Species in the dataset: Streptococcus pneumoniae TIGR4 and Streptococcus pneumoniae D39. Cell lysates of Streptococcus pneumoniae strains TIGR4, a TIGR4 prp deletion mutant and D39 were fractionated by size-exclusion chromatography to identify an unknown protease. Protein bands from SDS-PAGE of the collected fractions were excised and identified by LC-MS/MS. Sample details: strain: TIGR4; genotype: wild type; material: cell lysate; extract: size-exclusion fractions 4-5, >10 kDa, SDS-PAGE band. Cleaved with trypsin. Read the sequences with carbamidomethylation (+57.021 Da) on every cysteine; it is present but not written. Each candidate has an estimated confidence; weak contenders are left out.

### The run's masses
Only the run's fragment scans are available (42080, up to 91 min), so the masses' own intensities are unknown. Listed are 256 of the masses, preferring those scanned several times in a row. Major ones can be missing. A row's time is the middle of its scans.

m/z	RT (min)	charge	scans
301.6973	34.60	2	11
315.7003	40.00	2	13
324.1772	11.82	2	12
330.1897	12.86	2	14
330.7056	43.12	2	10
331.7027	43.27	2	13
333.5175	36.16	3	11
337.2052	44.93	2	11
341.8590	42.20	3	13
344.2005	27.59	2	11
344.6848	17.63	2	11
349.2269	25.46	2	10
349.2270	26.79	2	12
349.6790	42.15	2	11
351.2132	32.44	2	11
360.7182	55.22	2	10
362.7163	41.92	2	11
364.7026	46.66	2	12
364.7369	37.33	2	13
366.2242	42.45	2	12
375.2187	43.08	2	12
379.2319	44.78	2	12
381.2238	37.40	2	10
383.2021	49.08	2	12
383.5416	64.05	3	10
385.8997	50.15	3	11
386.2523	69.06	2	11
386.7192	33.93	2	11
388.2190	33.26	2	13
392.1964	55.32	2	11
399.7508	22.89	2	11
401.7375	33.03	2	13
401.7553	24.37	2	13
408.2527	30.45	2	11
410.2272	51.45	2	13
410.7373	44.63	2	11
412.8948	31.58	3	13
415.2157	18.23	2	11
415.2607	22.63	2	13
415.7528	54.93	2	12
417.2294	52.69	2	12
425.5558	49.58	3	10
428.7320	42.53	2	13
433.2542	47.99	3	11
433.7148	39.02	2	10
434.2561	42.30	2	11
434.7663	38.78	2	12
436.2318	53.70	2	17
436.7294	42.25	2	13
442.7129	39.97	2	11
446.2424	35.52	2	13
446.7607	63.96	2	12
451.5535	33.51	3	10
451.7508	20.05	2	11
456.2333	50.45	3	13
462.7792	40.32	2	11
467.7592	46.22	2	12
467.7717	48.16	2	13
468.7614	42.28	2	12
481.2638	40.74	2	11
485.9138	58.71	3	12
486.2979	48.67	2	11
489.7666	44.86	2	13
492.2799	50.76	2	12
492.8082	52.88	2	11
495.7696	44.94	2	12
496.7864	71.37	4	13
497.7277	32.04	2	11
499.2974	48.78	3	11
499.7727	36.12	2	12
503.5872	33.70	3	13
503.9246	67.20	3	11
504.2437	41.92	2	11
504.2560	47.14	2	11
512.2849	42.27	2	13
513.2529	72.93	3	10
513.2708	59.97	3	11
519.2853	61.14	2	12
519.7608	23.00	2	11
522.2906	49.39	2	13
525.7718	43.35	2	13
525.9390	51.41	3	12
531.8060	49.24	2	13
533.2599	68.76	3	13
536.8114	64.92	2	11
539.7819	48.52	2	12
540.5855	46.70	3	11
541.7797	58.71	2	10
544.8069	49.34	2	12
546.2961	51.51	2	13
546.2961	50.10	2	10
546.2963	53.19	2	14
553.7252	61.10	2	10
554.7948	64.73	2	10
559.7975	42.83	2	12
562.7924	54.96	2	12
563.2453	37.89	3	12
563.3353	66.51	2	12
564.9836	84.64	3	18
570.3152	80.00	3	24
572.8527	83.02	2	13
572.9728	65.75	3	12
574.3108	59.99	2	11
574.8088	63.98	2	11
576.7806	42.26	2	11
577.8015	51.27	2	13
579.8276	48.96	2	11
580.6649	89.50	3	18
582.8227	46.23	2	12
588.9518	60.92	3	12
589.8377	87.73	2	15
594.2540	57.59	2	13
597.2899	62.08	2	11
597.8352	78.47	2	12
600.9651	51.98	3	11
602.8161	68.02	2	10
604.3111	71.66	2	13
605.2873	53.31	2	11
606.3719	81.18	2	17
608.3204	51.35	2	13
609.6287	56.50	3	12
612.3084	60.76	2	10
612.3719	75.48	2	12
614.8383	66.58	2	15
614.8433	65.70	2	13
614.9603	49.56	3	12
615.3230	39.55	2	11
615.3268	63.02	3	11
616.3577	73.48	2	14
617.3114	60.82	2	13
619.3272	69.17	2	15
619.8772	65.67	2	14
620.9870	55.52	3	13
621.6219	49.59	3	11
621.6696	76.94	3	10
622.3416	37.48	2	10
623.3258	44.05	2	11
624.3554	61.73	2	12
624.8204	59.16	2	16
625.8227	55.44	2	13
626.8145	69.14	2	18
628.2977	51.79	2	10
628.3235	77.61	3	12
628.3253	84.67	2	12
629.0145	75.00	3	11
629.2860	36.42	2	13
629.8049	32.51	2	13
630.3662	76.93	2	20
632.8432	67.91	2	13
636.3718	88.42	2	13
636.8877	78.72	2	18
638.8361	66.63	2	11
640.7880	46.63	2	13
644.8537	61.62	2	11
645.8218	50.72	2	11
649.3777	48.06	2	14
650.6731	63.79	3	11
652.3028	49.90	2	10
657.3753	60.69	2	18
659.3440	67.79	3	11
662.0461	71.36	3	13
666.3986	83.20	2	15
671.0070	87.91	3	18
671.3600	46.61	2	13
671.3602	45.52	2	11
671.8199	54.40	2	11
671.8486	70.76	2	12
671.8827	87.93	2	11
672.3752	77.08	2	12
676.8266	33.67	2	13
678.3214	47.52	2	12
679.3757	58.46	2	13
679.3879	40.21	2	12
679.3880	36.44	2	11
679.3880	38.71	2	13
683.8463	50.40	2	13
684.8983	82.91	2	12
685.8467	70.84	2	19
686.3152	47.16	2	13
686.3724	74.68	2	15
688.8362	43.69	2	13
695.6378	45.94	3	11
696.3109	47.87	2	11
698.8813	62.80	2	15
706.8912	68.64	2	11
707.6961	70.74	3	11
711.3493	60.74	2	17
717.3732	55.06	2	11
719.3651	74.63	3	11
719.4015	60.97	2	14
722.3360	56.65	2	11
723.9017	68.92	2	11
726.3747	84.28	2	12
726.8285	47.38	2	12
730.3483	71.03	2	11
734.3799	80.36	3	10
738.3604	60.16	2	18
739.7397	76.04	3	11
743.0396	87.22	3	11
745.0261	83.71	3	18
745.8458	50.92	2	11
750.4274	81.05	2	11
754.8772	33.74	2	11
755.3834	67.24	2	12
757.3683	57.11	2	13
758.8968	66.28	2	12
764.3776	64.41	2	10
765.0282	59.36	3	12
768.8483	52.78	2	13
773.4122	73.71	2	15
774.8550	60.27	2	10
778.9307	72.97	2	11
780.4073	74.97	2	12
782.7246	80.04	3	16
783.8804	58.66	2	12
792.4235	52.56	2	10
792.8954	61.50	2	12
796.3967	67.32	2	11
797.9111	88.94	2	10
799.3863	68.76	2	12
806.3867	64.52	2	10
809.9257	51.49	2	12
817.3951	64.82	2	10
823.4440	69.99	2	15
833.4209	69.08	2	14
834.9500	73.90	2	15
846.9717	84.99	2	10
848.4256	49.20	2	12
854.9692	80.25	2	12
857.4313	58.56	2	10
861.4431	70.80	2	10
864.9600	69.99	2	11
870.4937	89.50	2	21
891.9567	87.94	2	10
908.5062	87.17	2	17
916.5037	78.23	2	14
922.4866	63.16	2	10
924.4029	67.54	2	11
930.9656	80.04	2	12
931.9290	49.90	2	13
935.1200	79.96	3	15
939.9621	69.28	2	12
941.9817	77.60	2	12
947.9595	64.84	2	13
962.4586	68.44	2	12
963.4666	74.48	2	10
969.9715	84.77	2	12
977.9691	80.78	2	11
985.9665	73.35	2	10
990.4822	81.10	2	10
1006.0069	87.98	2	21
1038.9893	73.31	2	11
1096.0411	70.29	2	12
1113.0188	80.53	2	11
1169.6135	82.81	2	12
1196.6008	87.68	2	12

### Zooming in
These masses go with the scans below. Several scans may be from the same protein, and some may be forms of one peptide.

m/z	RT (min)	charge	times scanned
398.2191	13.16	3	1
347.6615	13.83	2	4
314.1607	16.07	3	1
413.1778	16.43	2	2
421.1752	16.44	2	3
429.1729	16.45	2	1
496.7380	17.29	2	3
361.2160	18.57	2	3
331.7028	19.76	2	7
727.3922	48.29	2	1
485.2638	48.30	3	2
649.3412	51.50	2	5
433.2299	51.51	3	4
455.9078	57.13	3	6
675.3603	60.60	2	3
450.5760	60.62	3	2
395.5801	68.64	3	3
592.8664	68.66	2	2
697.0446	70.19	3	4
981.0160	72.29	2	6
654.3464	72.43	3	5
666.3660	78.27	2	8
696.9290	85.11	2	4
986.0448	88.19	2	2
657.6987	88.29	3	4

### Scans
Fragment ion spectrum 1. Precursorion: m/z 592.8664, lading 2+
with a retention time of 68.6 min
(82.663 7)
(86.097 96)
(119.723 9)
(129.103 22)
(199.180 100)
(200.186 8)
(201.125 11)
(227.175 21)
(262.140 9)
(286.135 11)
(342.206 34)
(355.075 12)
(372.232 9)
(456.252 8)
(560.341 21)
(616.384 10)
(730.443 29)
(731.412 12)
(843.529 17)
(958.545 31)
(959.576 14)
Fragment assignments: 262.140 y(2) +DK; 560.341 y(5) +GLK; 730.443 y(7) +GL; 843.529 y(8) +L; 958.545 y(9) +D; 227.175 b(2) +LI; 342.206 b(3) +D; 129.103 y(1)-H2O; 199.180 a(2); 86.097 immonium L/I
Best candidate: LIDLGLGLKDK (firm, 99%)
Protein: DNA-directed RNA polymerase subunit alpha (rpoA, Q04ML1)

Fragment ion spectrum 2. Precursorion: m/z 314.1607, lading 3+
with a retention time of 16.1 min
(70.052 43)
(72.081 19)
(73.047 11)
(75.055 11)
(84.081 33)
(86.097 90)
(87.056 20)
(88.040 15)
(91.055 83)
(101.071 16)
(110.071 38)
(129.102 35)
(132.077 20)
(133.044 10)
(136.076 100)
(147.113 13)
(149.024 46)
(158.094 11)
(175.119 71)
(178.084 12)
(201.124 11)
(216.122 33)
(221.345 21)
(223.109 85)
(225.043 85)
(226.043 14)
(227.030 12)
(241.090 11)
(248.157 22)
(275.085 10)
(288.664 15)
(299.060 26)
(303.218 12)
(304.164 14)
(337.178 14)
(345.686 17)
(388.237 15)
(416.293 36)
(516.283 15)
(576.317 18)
Fragment assignments: 175.119 y(1) +R; 303.218 y(2) +K; 416.293 y(3) +L; 576.317 y(4) +C; 288.664 y(4)++; 345.686 y(5)++ +N; 158.094 y(1)-NH3; 337.178 y(5)-NH3++; 223.109 a(2); 84.081 immonium K-NH3; 86.097 immonium L/I; 87.056 immonium N; 136.076 immonium Y
Best candidate: SYNCLKR (firm, 99%)
Protein: DNA-directed RNA polymerase subunit alpha (rpoA, Q04ML1)

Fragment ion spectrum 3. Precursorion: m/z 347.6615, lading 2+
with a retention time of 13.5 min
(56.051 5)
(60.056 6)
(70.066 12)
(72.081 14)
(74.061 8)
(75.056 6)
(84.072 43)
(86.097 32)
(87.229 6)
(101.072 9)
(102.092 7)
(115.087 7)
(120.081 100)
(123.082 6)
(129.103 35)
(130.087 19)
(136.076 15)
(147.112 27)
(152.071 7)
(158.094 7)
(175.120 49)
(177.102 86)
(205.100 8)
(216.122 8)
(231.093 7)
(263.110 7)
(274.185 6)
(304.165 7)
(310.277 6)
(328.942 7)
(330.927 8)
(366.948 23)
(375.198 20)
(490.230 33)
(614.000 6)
Fragment assignments: none made
Best candidate: none found

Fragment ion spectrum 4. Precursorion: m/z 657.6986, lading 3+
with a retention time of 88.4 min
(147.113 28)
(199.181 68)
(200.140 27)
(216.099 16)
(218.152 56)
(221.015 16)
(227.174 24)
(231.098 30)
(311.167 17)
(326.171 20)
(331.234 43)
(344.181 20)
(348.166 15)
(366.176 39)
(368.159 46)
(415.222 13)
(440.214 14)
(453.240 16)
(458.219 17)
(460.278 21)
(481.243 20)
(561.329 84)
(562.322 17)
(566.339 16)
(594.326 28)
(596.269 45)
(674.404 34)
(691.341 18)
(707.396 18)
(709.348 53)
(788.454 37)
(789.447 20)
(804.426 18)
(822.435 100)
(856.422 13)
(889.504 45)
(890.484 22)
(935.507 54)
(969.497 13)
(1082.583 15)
Fragment assignments: 147.113 y(1) +K; 218.152 y(2) +A; 331.234 y(3) +I; 460.278 y(4) +E; 561.329 y(5) +T; 674.404 y(6) +L; 788.454 y(7) +N; 889.504 y(8) +T; 227.174 b(2) +IL; 594.326 b(5) +TEH; 707.396 b(6) +L; 822.435 b(7) +D; 935.507 b(8) +L; 1082.583 b(9) +F; 200.140 y(2)-H2O; 804.426 b(7)-H2O; 199.181 a(2); 216.099 internal TN; 231.098 internal TE; 326.171 internal LTE-H2O; 344.181 internal LTE; 366.176 internal HLD; 481.243 internal LTEH
Best candidate: ILTEHLDLFTNLTEIAK (tentative, 50%) or ILTEHLDLFTNLTELAK (tentative, 50%)
Protein: DNA-directed RNA polymerase subunit alpha (rpoA, Q04ML1)

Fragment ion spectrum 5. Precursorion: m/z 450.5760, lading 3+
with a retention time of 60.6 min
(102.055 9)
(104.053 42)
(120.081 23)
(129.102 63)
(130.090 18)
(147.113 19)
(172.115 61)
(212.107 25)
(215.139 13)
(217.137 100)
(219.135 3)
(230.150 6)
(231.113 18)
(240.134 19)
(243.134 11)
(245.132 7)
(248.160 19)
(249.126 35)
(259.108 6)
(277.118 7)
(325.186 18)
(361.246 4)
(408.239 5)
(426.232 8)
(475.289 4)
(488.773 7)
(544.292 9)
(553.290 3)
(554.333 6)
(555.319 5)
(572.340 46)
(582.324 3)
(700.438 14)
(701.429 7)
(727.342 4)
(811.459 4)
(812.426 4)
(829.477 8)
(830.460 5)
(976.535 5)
Fragment assignments: 147.113 y(1) +K; 248.160 y(2) +T; 361.246 y(3) +I; 475.289 y(4) +N; 572.340 y(5) +P; 700.438 y(6) +K; 829.477 y(7) +E; 976.535 y(8) +F; 488.773 y(8)++; 553.290 y(9)++ +E; 245.132 b(2) +MI; 129.102 y(1)-H2O; 230.150 y(2)-H2O; 554.333 y(5)-H2O; 555.319 y(5)-NH3; 811.459 y(7)-H2O; 544.292 y(9)-H2O++; 217.137 a(2); 215.139 internal IT; 243.134 internal IE; 249.126 internal EF-CO; 259.108 internal EF-H2O; 277.118 internal EF; 325.186 internal PNI; 426.232 internal PNIT; 102.055 immonium E; 104.053 immonium M; 120.081 immonium F
Best candidate: MIEFEKPNITK (firm, 99%)
Protein: DNA-directed RNA polymerase subunit alpha (rpoA, Q04ML1)

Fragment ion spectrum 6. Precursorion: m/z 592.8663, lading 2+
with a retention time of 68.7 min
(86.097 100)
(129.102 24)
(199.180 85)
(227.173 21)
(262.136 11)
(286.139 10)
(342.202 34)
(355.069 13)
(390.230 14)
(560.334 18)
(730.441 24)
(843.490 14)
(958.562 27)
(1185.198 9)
The same precursor as scan 1 and at about the same time. The peaks in common include scan 1's b(2), b(3), y(2), y(5), y(7) and y(9).
Fragment assignments: 262.136 y(2) +DK; 390.230 y(3) +K; 560.334 y(5) +GL; 730.441 y(7) +GL; 958.562 y(9) +DL; 227.173 b(2) +LI; 342.202 b(3) +D; 129.102 y(1)-H2O; 199.180 a(2); 286.139 internal DLG; 86.097 immonium L/I
Best candidate: LIDLGLGLKDK (firm, 99%)
Protein: DNA-directed RNA polymerase subunit alpha (rpoA, Q04ML1)

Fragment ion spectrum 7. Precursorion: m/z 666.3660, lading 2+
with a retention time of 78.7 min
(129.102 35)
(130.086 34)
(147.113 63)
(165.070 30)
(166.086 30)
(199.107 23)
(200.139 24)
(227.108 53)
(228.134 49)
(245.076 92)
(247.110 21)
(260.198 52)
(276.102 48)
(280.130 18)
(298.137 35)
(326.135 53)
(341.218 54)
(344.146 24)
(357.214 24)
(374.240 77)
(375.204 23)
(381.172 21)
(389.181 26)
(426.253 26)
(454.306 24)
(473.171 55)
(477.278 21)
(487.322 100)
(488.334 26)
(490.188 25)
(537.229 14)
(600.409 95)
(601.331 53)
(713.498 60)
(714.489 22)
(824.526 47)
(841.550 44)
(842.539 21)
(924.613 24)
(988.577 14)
Fragment assignments: 147.113 y(1) +K; 260.198 y(2) +I; 374.240 y(3) +N; 487.322 y(4) +L; 600.409 y(5) +I; 713.498 y(6) +I; 841.550 y(7) +Q; 988.577 y(8) +M[Oxidation]; 245.076 b(2) +ED; 344.146 b(3) +V; 129.102 y(1)-H2O; 130.086 y(1)-NH3; 357.214 y(3)-NH3; 824.526 y(7)-NH3; 326.135 b(3)-H2O; 473.171 b(4)-H2O; 200.139 internal LN-CO; 228.134 internal LN; 247.110 internal VM[Oxidation]; 276.102 internal M[Oxidation]Q; 341.218 internal ILN
Best candidate: EDVM[Oxidation]QIILNIK (firm, 99%)
Protein: DNA-directed RNA polymerase subunit alpha (rpoA, Q04ML1)

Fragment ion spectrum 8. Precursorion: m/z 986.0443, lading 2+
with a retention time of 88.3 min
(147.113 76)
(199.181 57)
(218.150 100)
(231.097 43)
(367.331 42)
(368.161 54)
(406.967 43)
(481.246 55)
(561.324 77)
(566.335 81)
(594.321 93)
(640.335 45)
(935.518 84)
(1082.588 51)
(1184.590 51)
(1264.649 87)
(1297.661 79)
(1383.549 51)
Fragment assignments: 147.113 y(1) +K; 218.150 y(2) +A; 561.324 y(5) +TEI; 594.321 b(5); 935.518 b(8) +LDL; 1082.588 b(9) +F; 1297.661 b(11) +TN; 640.335 b(11)-H2O++; 199.181 a(2); 231.097 internal TE
Best candidate: ILTEHLDLFTNLTEIAK (tentative, 45%) or ILTEHLDLFTNLTELAK (tentative, 45%)
Protein: DNA-directed RNA polymerase subunit alpha (rpoA, Q04ML1)

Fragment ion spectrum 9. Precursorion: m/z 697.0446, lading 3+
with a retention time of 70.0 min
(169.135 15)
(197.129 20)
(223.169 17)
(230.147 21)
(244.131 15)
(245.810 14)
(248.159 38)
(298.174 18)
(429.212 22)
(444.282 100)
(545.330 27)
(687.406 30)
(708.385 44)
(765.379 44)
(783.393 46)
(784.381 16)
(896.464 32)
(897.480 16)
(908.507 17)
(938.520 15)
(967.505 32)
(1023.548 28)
Fragment assignments: 248.159 y(2) +TK; 444.282 y(4) +PV; 545.330 y(5) +T; 708.385 y(6) +Y; 908.507 y(8) +SI; 1023.548 y(9) +D; 244.131 b(2) +KD; 429.212 b(4) +NA; 783.393 b(8); 967.505 b(10) +LA; 230.147 y(2)-H2O; 765.379 b(8)-H2O; 169.135 internal PV-CO; 197.129 internal PV; 298.174 internal TPV
Best candidate: KDNAPVGTLAVDSIYTPVTK (firm, 99%)
Protein: DNA-directed RNA polymerase subunit alpha (rpoA, Q04ML1)

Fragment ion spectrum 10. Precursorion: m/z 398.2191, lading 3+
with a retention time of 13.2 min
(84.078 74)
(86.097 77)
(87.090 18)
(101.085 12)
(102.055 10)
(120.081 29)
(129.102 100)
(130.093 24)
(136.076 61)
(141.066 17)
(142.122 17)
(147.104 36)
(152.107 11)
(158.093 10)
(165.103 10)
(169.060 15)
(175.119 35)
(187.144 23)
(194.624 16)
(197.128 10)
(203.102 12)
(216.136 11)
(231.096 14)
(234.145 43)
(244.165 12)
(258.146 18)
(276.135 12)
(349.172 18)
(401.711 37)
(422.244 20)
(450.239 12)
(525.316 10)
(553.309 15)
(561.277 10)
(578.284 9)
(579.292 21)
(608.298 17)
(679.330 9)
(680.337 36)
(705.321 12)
Fragment assignments: none made
Best candidate: no peptide assigned

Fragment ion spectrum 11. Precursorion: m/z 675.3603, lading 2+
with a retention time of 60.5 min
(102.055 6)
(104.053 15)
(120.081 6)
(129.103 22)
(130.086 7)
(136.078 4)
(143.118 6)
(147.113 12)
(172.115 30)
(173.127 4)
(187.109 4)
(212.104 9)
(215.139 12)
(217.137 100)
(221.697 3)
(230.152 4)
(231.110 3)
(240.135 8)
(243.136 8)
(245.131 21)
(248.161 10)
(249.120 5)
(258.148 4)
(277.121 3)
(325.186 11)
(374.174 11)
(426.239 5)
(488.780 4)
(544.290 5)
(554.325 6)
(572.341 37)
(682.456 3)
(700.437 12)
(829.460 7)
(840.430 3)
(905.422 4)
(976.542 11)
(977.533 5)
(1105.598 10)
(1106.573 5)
The same neutral mass as scan 5, in a different charge state and at about the same time. Recurring here: scan 5's b(2), y(1), y(2), y(5), y(6), y(8) and y(8)++.
Fragment assignments: 147.113 y(1) +K; 248.161 y(2) +T; 572.341 y(5) +PNI; 700.437 y(6) +K; 976.542 y(8) +FE; 488.780 y(8)++; 1105.598 y(9) +E; 245.131 b(2) +MI; 374.174 b(3) +E; 129.103 y(1)-H2O; 130.086 y(1)-NH3; 230.152 y(2)-H2O; 554.325 y(5)-H2O; 544.290 y(9)-H2O++; 217.137 a(2); 212.104 internal PN; 215.139 internal IT; 243.136 internal IE; 277.121 internal EF; 325.186 internal PNI; 102.055 immonium E; 104.053 immonium M; 120.081 immonium F
Best candidate: MIEFEKPNITK (firm, 99%)
Protein: DNA-directed RNA polymerase subunit alpha (rpoA, Q04ML1)

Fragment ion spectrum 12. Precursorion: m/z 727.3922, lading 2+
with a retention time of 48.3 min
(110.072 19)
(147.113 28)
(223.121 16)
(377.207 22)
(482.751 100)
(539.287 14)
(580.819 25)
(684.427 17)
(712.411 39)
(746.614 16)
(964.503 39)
Fragment assignments: 147.113 y(1) +K; 377.207 y(3) +TE; 712.411 b(7); 964.503 b(9) +HD; 482.751 b(9)++; 539.287 b(10)++ +L; 580.819 b(11)-H2O++; 110.072 immonium H
Best candidate: RAGINTVHDLTEK (good, 90%)
Protein: DNA-directed RNA polymerase subunit alpha (rpoA, Q04ML1)

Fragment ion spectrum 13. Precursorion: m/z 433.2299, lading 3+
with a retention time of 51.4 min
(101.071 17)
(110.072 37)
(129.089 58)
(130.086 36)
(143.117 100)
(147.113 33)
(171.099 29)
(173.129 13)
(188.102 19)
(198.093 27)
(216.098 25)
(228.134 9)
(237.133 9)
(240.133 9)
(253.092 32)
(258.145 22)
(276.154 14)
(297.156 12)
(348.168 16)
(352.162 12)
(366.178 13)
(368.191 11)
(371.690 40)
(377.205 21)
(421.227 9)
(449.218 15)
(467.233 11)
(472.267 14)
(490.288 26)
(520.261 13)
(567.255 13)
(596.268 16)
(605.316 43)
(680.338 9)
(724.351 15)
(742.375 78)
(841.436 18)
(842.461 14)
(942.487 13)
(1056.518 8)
Fragment assignments: 147.113 y(1) +K; 276.154 y(2) +E; 377.205 y(3) +T; 490.288 y(4) +L; 605.316 y(5) +D; 742.375 y(6) +H; 371.690 y(6)++; 841.436 y(7) +V; 421.227 y(7)++; 942.487 y(8) +T; 1056.518 y(9) +N; 130.086 y(1)-NH3; 258.145 y(2)-H2O; 472.267 y(4)-H2O; 237.133 y(4)-NH3++; 724.351 y(6)-H2O; 520.261 y(9)-NH3++; 101.071 a(2); 188.102 internal NT-CO; 216.098 internal NT; 228.134 internal IN; 253.092 internal HD; 352.162 internal VHD; 366.178 internal HDL; 110.072 immonium H
Best candidate: AGINTVHDLTEK (firm, 99%)
Protein: DNA-directed RNA polymerase subunit alpha (rpoA, Q04ML1)

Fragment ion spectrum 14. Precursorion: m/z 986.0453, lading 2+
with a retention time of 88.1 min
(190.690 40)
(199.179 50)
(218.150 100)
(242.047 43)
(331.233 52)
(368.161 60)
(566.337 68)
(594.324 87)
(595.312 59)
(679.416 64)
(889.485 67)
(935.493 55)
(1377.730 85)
Fragment assignments: 218.150 y(2) +AK; 331.233 y(3) +I; 889.485 y(8); 594.324 b(5); 199.179 a(2)
Best candidate: ILTEHLDLFTNLTEIAK (tentative, 45%) or ILTEHLDLFTNLTELAK (tentative, 45%)
Protein: DNA-directed RNA polymerase subunit alpha (rpoA, Q04ML1)

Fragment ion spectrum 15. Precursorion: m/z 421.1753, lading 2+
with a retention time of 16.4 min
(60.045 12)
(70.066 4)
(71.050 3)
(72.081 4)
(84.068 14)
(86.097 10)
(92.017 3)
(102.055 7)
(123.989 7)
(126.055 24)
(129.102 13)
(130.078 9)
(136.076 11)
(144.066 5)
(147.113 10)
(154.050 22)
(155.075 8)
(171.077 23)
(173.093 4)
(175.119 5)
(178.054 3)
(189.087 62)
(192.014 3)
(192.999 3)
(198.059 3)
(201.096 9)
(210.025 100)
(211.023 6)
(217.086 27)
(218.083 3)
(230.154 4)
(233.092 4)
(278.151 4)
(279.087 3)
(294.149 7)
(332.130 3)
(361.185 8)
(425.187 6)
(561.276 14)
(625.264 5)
Fragment assignments: 147.113 y(1) +K; 294.149 y(2) +M[Oxidation]; 425.187 y(3) +M; 625.264 y(5) +AE; 217.086 b(2) +SE; 129.102 y(1)-H2O; 60.045 a(1); 189.087 a(2); 102.055 immonium E
Best candidate: SEAEMM[Oxidation]K (tentative, 50%) or SEAEM[Oxidation]MK (tentative, 45%)
Protein: DNA-directed RNA polymerase subunit alpha (rpoA, Q04ML1)

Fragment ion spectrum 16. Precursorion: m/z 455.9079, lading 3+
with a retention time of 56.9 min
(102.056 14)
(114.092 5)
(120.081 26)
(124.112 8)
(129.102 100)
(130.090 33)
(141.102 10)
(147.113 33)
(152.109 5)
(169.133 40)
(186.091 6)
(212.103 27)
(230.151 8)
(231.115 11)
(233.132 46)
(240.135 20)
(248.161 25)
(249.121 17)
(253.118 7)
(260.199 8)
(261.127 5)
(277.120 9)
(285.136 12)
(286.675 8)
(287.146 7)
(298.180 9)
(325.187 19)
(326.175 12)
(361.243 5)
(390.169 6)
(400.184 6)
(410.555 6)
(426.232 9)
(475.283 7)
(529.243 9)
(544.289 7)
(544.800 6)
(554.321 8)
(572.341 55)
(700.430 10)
Compared with scan 5, the neutral mass is about 16.00 Da heavier. Recurring here: scan 5's y(1), y(2), y(3), y(4), y(5) and y(6). Shifted by that mass: scan 5's b(2) to 261.127.
Fragment assignments: 147.113 y(1) +K; 248.161 y(2) +T; 361.243 y(3) +I; 475.283 y(4) +N; 572.341 y(5) +P; 286.675 y(5)++; 700.430 y(6) +K; 261.127 b(2) +M[Oxidation]I; 390.169 b(3) +E; 129.102 y(1)-H2O; 230.151 y(2)-H2O; 554.321 y(5)-H2O; 544.289 y(9)-H2O++; 233.132 a(2); 325.187 internal PNI; 426.232 internal PNIT; 102.056 immonium E; 120.081 immonium F
Best candidate: M[Oxidation]IEFEKPNITK (firm, 99%)
Protein: DNA-directed RNA polymerase subunit alpha (rpoA, Q04ML1)

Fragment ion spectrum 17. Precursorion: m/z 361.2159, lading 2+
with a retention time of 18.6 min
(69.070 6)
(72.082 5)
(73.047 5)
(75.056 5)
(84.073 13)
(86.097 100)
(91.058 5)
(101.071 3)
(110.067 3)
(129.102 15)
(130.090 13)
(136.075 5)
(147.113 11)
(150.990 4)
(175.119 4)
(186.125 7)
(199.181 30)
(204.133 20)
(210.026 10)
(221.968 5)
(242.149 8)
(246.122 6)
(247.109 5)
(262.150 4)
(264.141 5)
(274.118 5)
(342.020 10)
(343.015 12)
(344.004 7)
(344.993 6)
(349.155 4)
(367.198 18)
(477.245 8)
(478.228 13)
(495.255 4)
Fragment assignments: none made
Best candidate: none found

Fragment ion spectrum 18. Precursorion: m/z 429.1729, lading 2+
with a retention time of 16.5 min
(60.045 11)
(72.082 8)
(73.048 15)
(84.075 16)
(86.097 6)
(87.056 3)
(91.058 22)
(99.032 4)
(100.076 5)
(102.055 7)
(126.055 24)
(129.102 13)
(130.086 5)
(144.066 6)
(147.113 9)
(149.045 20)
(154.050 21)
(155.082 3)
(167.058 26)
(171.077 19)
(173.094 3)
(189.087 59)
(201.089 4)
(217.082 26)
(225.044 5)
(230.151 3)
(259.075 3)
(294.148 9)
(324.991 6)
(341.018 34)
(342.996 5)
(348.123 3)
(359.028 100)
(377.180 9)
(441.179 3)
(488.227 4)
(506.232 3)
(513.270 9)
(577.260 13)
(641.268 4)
Fragment assignments: 147.113 y(1) +K; 294.148 y(2) +M[Oxidation]; 441.179 y(3) +M[Oxidation]; 641.268 y(5) +AE; 217.082 b(2) +SE; 129.102 y(1)-H2O; 130.086 y(1)-NH3; 230.151 y(2)-CH4SO; 577.260 y(5)-CH4SO; 60.045 a(1); 189.087 a(2); 348.123 internal AEM[Oxidation]; 102.055 immonium E
Best candidate: SEAEM[Oxidation]M[Oxidation]K (firm, 99%)
Protein: DNA-directed RNA polymerase subunit alpha (rpoA, Q04ML1)

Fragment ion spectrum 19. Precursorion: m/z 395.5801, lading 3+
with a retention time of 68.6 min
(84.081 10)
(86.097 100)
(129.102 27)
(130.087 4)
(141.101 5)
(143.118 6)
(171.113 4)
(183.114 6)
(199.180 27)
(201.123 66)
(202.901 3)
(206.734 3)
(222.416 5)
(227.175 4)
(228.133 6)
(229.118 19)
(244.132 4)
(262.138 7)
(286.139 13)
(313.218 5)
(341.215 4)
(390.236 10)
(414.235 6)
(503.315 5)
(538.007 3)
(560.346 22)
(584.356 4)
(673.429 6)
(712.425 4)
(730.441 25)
Same neutral mass as scan 1, in a different charge state and at about the same time. Shared peaks include scan 1's b(2), y(2), y(5) and y(7).
Fragment assignments: 262.138 y(2) +DK; 390.236 y(3) +K; 503.315 y(4) +L; 560.346 y(5) +G; 673.429 y(6) +L; 730.441 y(7) +G; 227.175 b(2) +LI; 129.102 y(1)-H2O; 130.087 y(1)-NH3; 244.132 y(2)-H2O; 712.425 y(7)-H2O; 199.180 a(2); 143.118 internal LG-CO; 171.113 internal LG; 201.123 internal ID-CO; 228.133 internal GLG; 229.118 internal ID; 286.139 internal DLG; 341.215 internal LGLG; 414.235 internal GLKD; 84.081 immonium K-NH3; 86.097 immonium L/I
Best candidate: LIDLGLGLKDK (firm, 99%)
Protein: DNA-directed RNA polymerase subunit alpha (rpoA, Q04ML1)

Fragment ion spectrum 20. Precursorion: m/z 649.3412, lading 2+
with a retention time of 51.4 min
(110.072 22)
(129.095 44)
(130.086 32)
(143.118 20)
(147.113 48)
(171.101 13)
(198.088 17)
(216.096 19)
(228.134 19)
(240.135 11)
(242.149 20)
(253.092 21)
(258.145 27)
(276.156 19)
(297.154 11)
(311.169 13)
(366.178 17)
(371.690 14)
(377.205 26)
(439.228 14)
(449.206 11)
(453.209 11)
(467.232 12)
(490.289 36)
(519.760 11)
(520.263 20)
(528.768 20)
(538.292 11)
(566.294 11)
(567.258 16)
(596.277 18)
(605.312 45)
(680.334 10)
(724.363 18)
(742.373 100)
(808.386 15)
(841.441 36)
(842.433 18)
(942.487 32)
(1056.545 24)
Same neutral mass as scan 13, at another charge and at about the same time. Shared peaks include that scan's y(2), y(3), y(4), y(5), y(6), y(6)++, y(7) and y(8).
Fragment assignments: 147.113 y(1) +K; 276.156 y(2) +E; 377.205 y(3) +T; 490.289 y(4) +L; 605.312 y(5) +D; 742.373 y(6) +H; 371.690 y(6)++; 841.441 y(7) +V; 942.487 y(8) +T; 1056.545 y(9) +N; 528.768 y(9)++; 242.149 b(3) +AGI; 808.386 b(8); 130.086 y(1)-NH3; 258.145 y(2)-H2O; 724.363 y(6)-H2O; 519.760 y(9)-H2O++; 520.263 y(9)-NH3++; 439.228 b(5)-H2O; 538.292 b(6)-H2O; 198.088 internal NT-H2O; 216.096 internal NT; 228.134 internal IN; 253.092 internal HD; 366.178 internal HDL; 453.209 internal TVHD; 110.072 immonium H
Best candidate: AGINTVHDLTEK (firm, 99%)
Protein: DNA-directed RNA polymerase subunit alpha (rpoA, Q04ML1)

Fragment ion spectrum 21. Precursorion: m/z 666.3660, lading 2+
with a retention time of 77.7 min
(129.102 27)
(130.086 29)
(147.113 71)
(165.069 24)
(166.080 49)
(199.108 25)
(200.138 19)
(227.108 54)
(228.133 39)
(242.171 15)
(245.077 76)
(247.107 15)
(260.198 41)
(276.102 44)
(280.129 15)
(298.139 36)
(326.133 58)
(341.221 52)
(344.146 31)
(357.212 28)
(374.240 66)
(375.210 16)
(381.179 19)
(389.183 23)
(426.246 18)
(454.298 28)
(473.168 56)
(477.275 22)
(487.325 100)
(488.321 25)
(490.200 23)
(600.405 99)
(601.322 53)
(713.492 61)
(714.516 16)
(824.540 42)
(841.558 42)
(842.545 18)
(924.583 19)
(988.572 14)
Same precursor as scan 7. The peaks in common include scan 7's b(3), y(1), y(2), y(3), y(4), y(5), y(6) and y(7).
Fragment assignments: 147.113 y(1) +K; 260.198 y(2) +I; 374.240 y(3) +N; 487.325 y(4) +L; 600.405 y(5) +I; 713.492 y(6) +I; 841.558 y(7) +Q; 245.077 b(2) +ED; 344.146 b(3) +V; 129.102 y(1)-H2O; 130.086 y(1)-NH3; 357.212 y(3)-NH3; 924.583 y(8)-CH4SO; 326.133 b(3)-H2O; 473.168 b(4)-H2O; 200.138 internal LN-CO; 228.133 internal LN; 276.102 internal M[Oxidation]Q; 341.221 internal ILN; 389.183 internal M[Oxidation]QI; 490.200 internal DVM[Oxidation]Q
Best candidate: EDVM[Oxidation]QIILNIK (firm, 99%)
Protein: DNA-directed RNA polymerase subunit alpha (rpoA, Q04ML1)

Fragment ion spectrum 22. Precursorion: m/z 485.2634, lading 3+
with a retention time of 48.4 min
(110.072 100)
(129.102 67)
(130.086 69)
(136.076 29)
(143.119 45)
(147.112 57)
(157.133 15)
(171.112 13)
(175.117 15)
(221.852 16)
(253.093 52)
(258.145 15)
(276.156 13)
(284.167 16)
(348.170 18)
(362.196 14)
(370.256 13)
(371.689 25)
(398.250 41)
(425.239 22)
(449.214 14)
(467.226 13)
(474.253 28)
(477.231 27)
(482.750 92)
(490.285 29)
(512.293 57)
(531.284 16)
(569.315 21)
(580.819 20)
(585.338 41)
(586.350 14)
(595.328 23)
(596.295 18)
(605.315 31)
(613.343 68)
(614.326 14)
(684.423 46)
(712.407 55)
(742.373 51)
Same neutral mass as scan 12, at another charge and at about the same time. Recurring here: that scan's b(7), b(9)++ and y(1).
Fragment assignments: 147.112 y(1) +K; 276.156 y(2) +E; 490.285 y(4) +LT; 605.315 y(5) +D; 742.373 y(6) +H; 371.689 y(6)++; 398.250 b(4); 512.293 b(5) +N; 613.343 b(6) +T; 712.407 b(7) +V; 425.239 b(8)++ +H; 482.750 b(9)++ +D; 129.102 y(1)-H2O; 130.086 y(1)-NH3; 258.145 y(2)-H2O; 595.328 b(6)-H2O; 580.819 b(11)-H2O++; 370.256 a(4); 143.119 internal GI-CO; 171.112 internal GI; 253.093 internal HD; 467.226 internal HDLT; 110.072 immonium H
Best candidate: RAGINTVHDLTEK (firm, 99%)
Protein: DNA-directed RNA polymerase subunit alpha (rpoA, Q04ML1)

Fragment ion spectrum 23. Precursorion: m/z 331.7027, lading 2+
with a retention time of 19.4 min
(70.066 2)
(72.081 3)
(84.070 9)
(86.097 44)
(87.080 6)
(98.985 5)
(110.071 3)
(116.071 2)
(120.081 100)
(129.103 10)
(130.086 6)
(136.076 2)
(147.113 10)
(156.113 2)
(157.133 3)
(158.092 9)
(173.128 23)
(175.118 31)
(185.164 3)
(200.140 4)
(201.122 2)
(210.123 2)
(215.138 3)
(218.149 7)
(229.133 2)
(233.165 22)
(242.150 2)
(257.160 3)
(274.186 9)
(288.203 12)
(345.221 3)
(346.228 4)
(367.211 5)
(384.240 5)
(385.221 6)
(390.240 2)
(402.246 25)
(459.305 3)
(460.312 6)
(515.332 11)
Fragment assignments: none made
Best candidate: unassigned

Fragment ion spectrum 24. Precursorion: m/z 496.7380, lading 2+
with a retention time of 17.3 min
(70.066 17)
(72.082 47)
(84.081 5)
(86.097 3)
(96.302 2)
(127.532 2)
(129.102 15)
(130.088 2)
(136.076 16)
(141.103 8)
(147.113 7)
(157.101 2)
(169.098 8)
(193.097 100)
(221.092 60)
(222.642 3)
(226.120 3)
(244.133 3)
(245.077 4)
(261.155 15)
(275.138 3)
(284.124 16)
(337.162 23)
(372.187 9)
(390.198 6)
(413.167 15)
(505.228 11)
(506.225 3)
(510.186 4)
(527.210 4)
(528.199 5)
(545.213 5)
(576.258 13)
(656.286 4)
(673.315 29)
Fragment assignments: 147.113 y(1) +K; 261.155 y(2) +N; 390.198 y(3) +E; 505.228 y(4) +D; 576.258 y(5) +A; 673.315 y(6) +P; 337.162 y(6)++; 221.092 b(2) +GY; 129.102 y(1)-H2O; 130.088 y(1)-NH3; 372.187 y(3)-H2O; 656.286 y(6)-NH3; 193.097 a(2); 141.103 internal PA-CO; 169.098 internal PA; 245.077 internal DE; 284.124 internal PAD; 413.167 internal PADE; 527.210 internal PADEN; 70.066 immonium P; 72.082 immonium V; 84.081 immonium K-NH3; 136.076 immonium Y
Best candidate: GYVPADENK (firm, 99%)
Protein: DNA-directed RNA polymerase subunit alpha (rpoA, Q04ML1)

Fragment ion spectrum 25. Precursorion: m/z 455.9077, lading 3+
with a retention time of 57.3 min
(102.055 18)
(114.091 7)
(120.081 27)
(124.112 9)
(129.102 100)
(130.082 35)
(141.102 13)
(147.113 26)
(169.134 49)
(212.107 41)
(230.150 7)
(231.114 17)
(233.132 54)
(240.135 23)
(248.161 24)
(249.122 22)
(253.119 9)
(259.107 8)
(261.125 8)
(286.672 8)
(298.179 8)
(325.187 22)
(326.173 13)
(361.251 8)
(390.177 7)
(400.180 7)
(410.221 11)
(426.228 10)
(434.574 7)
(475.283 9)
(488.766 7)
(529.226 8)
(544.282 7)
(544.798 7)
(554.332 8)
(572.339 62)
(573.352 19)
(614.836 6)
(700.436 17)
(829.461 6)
The same precursor as scan 16 and at about the same time. The peaks in common include scan 16's b(3), y(1), y(2), y(3), y(4), y(5), y(5)++ and y(6).
Fragment assignments: 147.113 y(1) +K; 248.161 y(2) +T; 361.251 y(3) +I; 475.283 y(4) +N; 572.339 y(5) +P; 286.672 y(5)++; 700.436 y(6) +K; 829.461 y(7) +E; 261.125 b(2) +M[Oxidation]I; 390.177 b(3) +E; 129.102 y(1)-H2O; 230.150 y(2)-H2O; 554.332 y(5)-H2O; 544.282 y(9)-H2O++; 326.173 b(3)-CH4SO; 233.132 a(2); 434.574 parent-CH4SO+++; 325.187 internal PNI; 102.055 immonium E; 120.081 immonium F
Best candidate: M[Oxidation]IEFEKPNITK (firm, 99%)
Protein: DNA-directed RNA polymerase subunit alpha (rpoA, Q04ML1)

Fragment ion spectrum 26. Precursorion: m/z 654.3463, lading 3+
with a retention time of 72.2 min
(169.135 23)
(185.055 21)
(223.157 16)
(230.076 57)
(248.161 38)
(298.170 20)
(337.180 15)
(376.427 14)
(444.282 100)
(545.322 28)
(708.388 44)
Relative to scan 9, this peptide measures about 128.09 Da lighter. Shared peaks include that scan's y(2), y(4), y(5) and y(6).
Fragment assignments: 248.161 y(2) +TK; 444.282 y(4) +PV; 545.322 y(5) +T; 708.388 y(6) +Y; 230.076 b(2) +DN
Best candidate: DNAPVGTLAVDSIYTPVTK (good, 90%)
Protein: DNA-directed RNA polymerase subunit alpha (rpoA, Q04ML1)

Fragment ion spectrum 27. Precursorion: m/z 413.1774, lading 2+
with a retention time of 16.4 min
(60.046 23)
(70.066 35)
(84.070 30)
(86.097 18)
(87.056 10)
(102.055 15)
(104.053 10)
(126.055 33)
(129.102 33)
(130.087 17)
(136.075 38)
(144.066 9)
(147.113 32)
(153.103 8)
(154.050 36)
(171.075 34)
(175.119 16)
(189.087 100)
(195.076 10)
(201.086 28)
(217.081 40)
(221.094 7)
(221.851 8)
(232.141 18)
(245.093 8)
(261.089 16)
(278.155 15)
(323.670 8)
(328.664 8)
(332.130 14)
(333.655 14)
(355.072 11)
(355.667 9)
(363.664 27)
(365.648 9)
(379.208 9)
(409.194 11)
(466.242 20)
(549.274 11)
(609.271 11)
Relative to scan 18, the neutral mass is about 31.99 Da lighter. Recurring here: that scan's b(2) and y(1). Moved by the same mass: scan 18's y(3) to 409.194, y(5) to 609.271.
Fragment assignments: 147.113 y(1) +K; 278.155 y(2) +M; 409.194 y(3) +M; 609.271 y(5) +AE; 217.081 b(2) +SE; 129.102 y(1)-H2O; 130.087 y(1)-NH3; 60.046 a(1); 189.087 a(2); 102.055 immonium E; 104.053 immonium M
Best candidate: SEAEMMK (good, 95%)
Protein: DNA-directed RNA polymerase subunit alpha (rpoA, Q04ML1)

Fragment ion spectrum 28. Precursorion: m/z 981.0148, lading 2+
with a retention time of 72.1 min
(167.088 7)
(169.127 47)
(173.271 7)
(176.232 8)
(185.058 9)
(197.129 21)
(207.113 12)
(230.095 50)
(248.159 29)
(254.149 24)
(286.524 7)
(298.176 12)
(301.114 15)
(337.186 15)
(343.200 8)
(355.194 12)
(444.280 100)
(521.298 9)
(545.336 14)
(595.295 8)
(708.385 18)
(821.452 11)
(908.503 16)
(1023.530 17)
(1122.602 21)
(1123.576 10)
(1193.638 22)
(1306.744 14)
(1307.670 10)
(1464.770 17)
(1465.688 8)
Same neutral mass as scan 26, at another charge and at about the same time. Shared peaks include that scan's y(2), y(4) and y(6).
Fragment assignments: 248.159 y(2) +TK; 444.280 y(4) +PV; 545.336 y(5) +T; 708.385 y(6) +Y; 908.503 y(8) +SI; 1023.530 y(9) +D; 1122.602 y(10) +V; 1193.638 y(11) +A; 1306.744 y(12) +L; 1464.770 y(14) +GT; 301.114 b(3) +DNA; 197.129 internal PV; 254.149 internal PVG; 298.176 internal TPV; 355.194 internal PVGT
Best candidate: DNAPVGTLAVDSIYTPVTK (firm, 99%)
Protein: DNA-directed RNA polymerase subunit alpha (rpoA, Q04ML1)

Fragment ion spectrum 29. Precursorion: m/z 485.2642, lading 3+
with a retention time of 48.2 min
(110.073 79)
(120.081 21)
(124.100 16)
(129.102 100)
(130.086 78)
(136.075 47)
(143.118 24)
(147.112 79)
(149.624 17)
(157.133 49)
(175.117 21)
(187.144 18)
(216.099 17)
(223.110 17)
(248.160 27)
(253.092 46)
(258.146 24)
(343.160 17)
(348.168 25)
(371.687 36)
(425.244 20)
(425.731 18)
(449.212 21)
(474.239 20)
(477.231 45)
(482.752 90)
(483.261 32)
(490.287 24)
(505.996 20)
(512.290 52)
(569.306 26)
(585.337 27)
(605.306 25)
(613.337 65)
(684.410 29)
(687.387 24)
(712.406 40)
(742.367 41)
Same neutral mass as scan 12, at another charge and at about the same time. Recurring here: scan 12's b(7), b(9)++ and y(1).
Fragment assignments: 147.112 y(1) +K; 490.287 y(4) +LTE; 605.306 y(5) +D; 742.367 y(6) +H; 371.687 y(6)++; 512.290 b(5); 613.337 b(6) +T; 712.406 b(7) +V; 482.752 b(9)++ +HD; 129.102 y(1)-H2O; 130.086 y(1)-NH3; 258.146 y(2)-H2O; 474.239 b(9)-NH3++; 684.410 a(7); 216.099 internal NT; 253.092 internal HD; 110.073 immonium H
Best candidate: RAGINTVHDLTEK (firm, 99%)
Protein: DNA-directed RNA polymerase subunit alpha (rpoA, Q04ML1)

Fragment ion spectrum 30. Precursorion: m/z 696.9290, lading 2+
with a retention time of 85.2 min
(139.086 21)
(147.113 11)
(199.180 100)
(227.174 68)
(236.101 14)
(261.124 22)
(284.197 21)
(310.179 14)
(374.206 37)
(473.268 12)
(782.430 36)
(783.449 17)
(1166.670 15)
Fragment assignments: 147.113 y(1) +K; 310.179 y(2) +Y; 782.430 y(6); 1166.670 y(10); 227.174 b(2) +IL; 199.180 a(2); 261.124 internal PY; 284.197 internal LIG; 374.206 internal PYL
Best candidate: ILIGLTPYLVYK (good, 90%)
Protein: Membrane protein, putative (SPD_1090, A0A0H2ZML4)

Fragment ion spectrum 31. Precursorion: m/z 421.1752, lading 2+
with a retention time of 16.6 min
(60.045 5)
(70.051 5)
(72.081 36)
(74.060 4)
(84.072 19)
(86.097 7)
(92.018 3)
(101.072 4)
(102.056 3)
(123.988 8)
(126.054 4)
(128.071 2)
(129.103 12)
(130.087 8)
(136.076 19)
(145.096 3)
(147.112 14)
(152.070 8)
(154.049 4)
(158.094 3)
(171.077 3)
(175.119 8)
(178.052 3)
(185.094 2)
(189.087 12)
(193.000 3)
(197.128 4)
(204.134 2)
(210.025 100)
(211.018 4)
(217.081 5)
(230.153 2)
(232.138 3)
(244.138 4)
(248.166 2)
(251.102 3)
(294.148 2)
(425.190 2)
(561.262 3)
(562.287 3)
Relative to scan 18, the neutral mass is about 16.00 Da lighter. Recurring here: that scan's b(2), y(1) and y(2). Shifted by that mass: that scan's y(3) to 425.190.
Fragment assignments: 147.112 y(1) +K; 294.148 y(2) +M[Oxidation]; 425.190 y(3) +M; 217.081 b(2) +SE; 129.103 y(1)-H2O; 130.087 y(1)-NH3; 60.045 a(1); 189.087 a(2); 102.056 immonium E
Best candidate: SEAEMM[Oxidation]K (fair, 80%) or SEAEM[Oxidation]MK (speculative, 10%)
Protein: DNA-directed RNA polymerase subunit alpha (rpoA, Q04ML1)

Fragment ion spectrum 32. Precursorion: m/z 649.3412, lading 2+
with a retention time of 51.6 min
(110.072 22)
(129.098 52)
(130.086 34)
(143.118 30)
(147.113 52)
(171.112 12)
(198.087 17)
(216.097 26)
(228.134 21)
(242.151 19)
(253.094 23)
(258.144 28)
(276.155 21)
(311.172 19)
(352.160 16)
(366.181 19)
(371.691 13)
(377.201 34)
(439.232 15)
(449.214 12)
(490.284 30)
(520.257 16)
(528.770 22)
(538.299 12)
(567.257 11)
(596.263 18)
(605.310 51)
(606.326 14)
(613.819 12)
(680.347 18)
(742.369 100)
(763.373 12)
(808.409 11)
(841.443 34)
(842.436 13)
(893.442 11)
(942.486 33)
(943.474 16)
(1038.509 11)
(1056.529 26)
The same precursor as scan 20 and at about the same time. Shared peaks include scan 20's y(4), y(5), y(6), y(6)++, y(7), y(8), y(9) and y(9)++.
Fragment assignments: 147.113 y(1) +K; 276.155 y(2) +E; 377.201 y(3) +T; 490.284 y(4) +L; 605.310 y(5) +D; 742.369 y(6) +H; 371.691 y(6)++; 841.443 y(7) +V; 942.486 y(8) +T; 1056.529 y(9) +N; 528.770 y(9)++; 613.819 y(11)++ +GI; 242.151 b(3) +AGI; 808.409 b(8); 130.086 y(1)-NH3; 258.144 y(2)-H2O; 1038.509 y(9)-H2O; 520.257 y(9)-NH3++; 439.232 b(5)-H2O; 538.299 b(6)-H2O; 143.118 internal GI-CO; 171.112 internal GI; 198.087 internal NT-H2O; 216.097 internal NT; 228.134 internal IN; 253.094 internal HD; 352.160 internal VHD; 110.072 immonium H
Best candidate: AGINTVHDLTEK (firm, 99%)
Protein: DNA-directed RNA polymerase subunit alpha (rpoA, Q04ML1)

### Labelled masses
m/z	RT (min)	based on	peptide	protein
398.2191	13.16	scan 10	unassigned	-
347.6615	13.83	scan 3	unassigned	-
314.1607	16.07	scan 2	SYNCLKR	rpoA
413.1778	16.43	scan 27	SEAEMMK	rpoA
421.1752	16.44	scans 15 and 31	SEAEMM[Oxidation]K (site uncertain)	rpoA
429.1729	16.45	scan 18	SEAEM[Oxidation]M[Oxidation]K	rpoA
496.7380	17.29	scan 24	GYVPADENK	rpoA
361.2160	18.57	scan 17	unassigned	-
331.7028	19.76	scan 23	unassigned	-
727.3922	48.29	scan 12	RAGINTVHDLTEK	rpoA
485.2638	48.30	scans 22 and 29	RAGINTVHDLTEK	rpoA
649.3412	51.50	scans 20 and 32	AGINTVHDLTEK	rpoA
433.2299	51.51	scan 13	AGINTVHDLTEK	rpoA
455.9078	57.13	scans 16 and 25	M[Oxidation]IEFEKPNITK	rpoA
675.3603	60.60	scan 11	MIEFEKPNITK	rpoA
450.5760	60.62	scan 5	MIEFEKPNITK	rpoA
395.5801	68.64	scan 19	LIDLGLGLKDK	rpoA
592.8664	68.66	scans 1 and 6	LIDLGLGLKDK	rpoA
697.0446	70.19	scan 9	KDNAPVGTLAVDSIYTPVTK	rpoA
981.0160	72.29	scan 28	DNAPVGTLAVDSIYTPVTK	rpoA
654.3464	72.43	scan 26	DNAPVGTLAVDSIYTPVTK	rpoA
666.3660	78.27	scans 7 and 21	EDVM[Oxidation]QIILNIK	rpoA
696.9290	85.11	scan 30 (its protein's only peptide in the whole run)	ILIGLTPYLVYK	Membrane protein, putative (A0A0H2ZML4) (rests on one peptide)
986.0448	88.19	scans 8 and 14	ILTEHLDLFTNLTEIAK (I or L uncertain)	rpoA
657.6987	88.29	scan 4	ILTEHLDLFTNLTEIAK (I or L uncertain)	rpoA

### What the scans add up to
- Scans 1, 2, 4, 5, 6, 7, 8, 9, 11, 12, 13, 14, 15, 16, 18, 19, 20, 21, 22, 24, 25, 26, 27, 28, 29, 31 and 32: 11 peptides of DNA-directed RNA polymerase subunit alpha (rpoA, Q04ML1). These scans cover residues 1-11, 71-81, 145-173, 214-230, 260-285 and 301-311 of its 311 residues.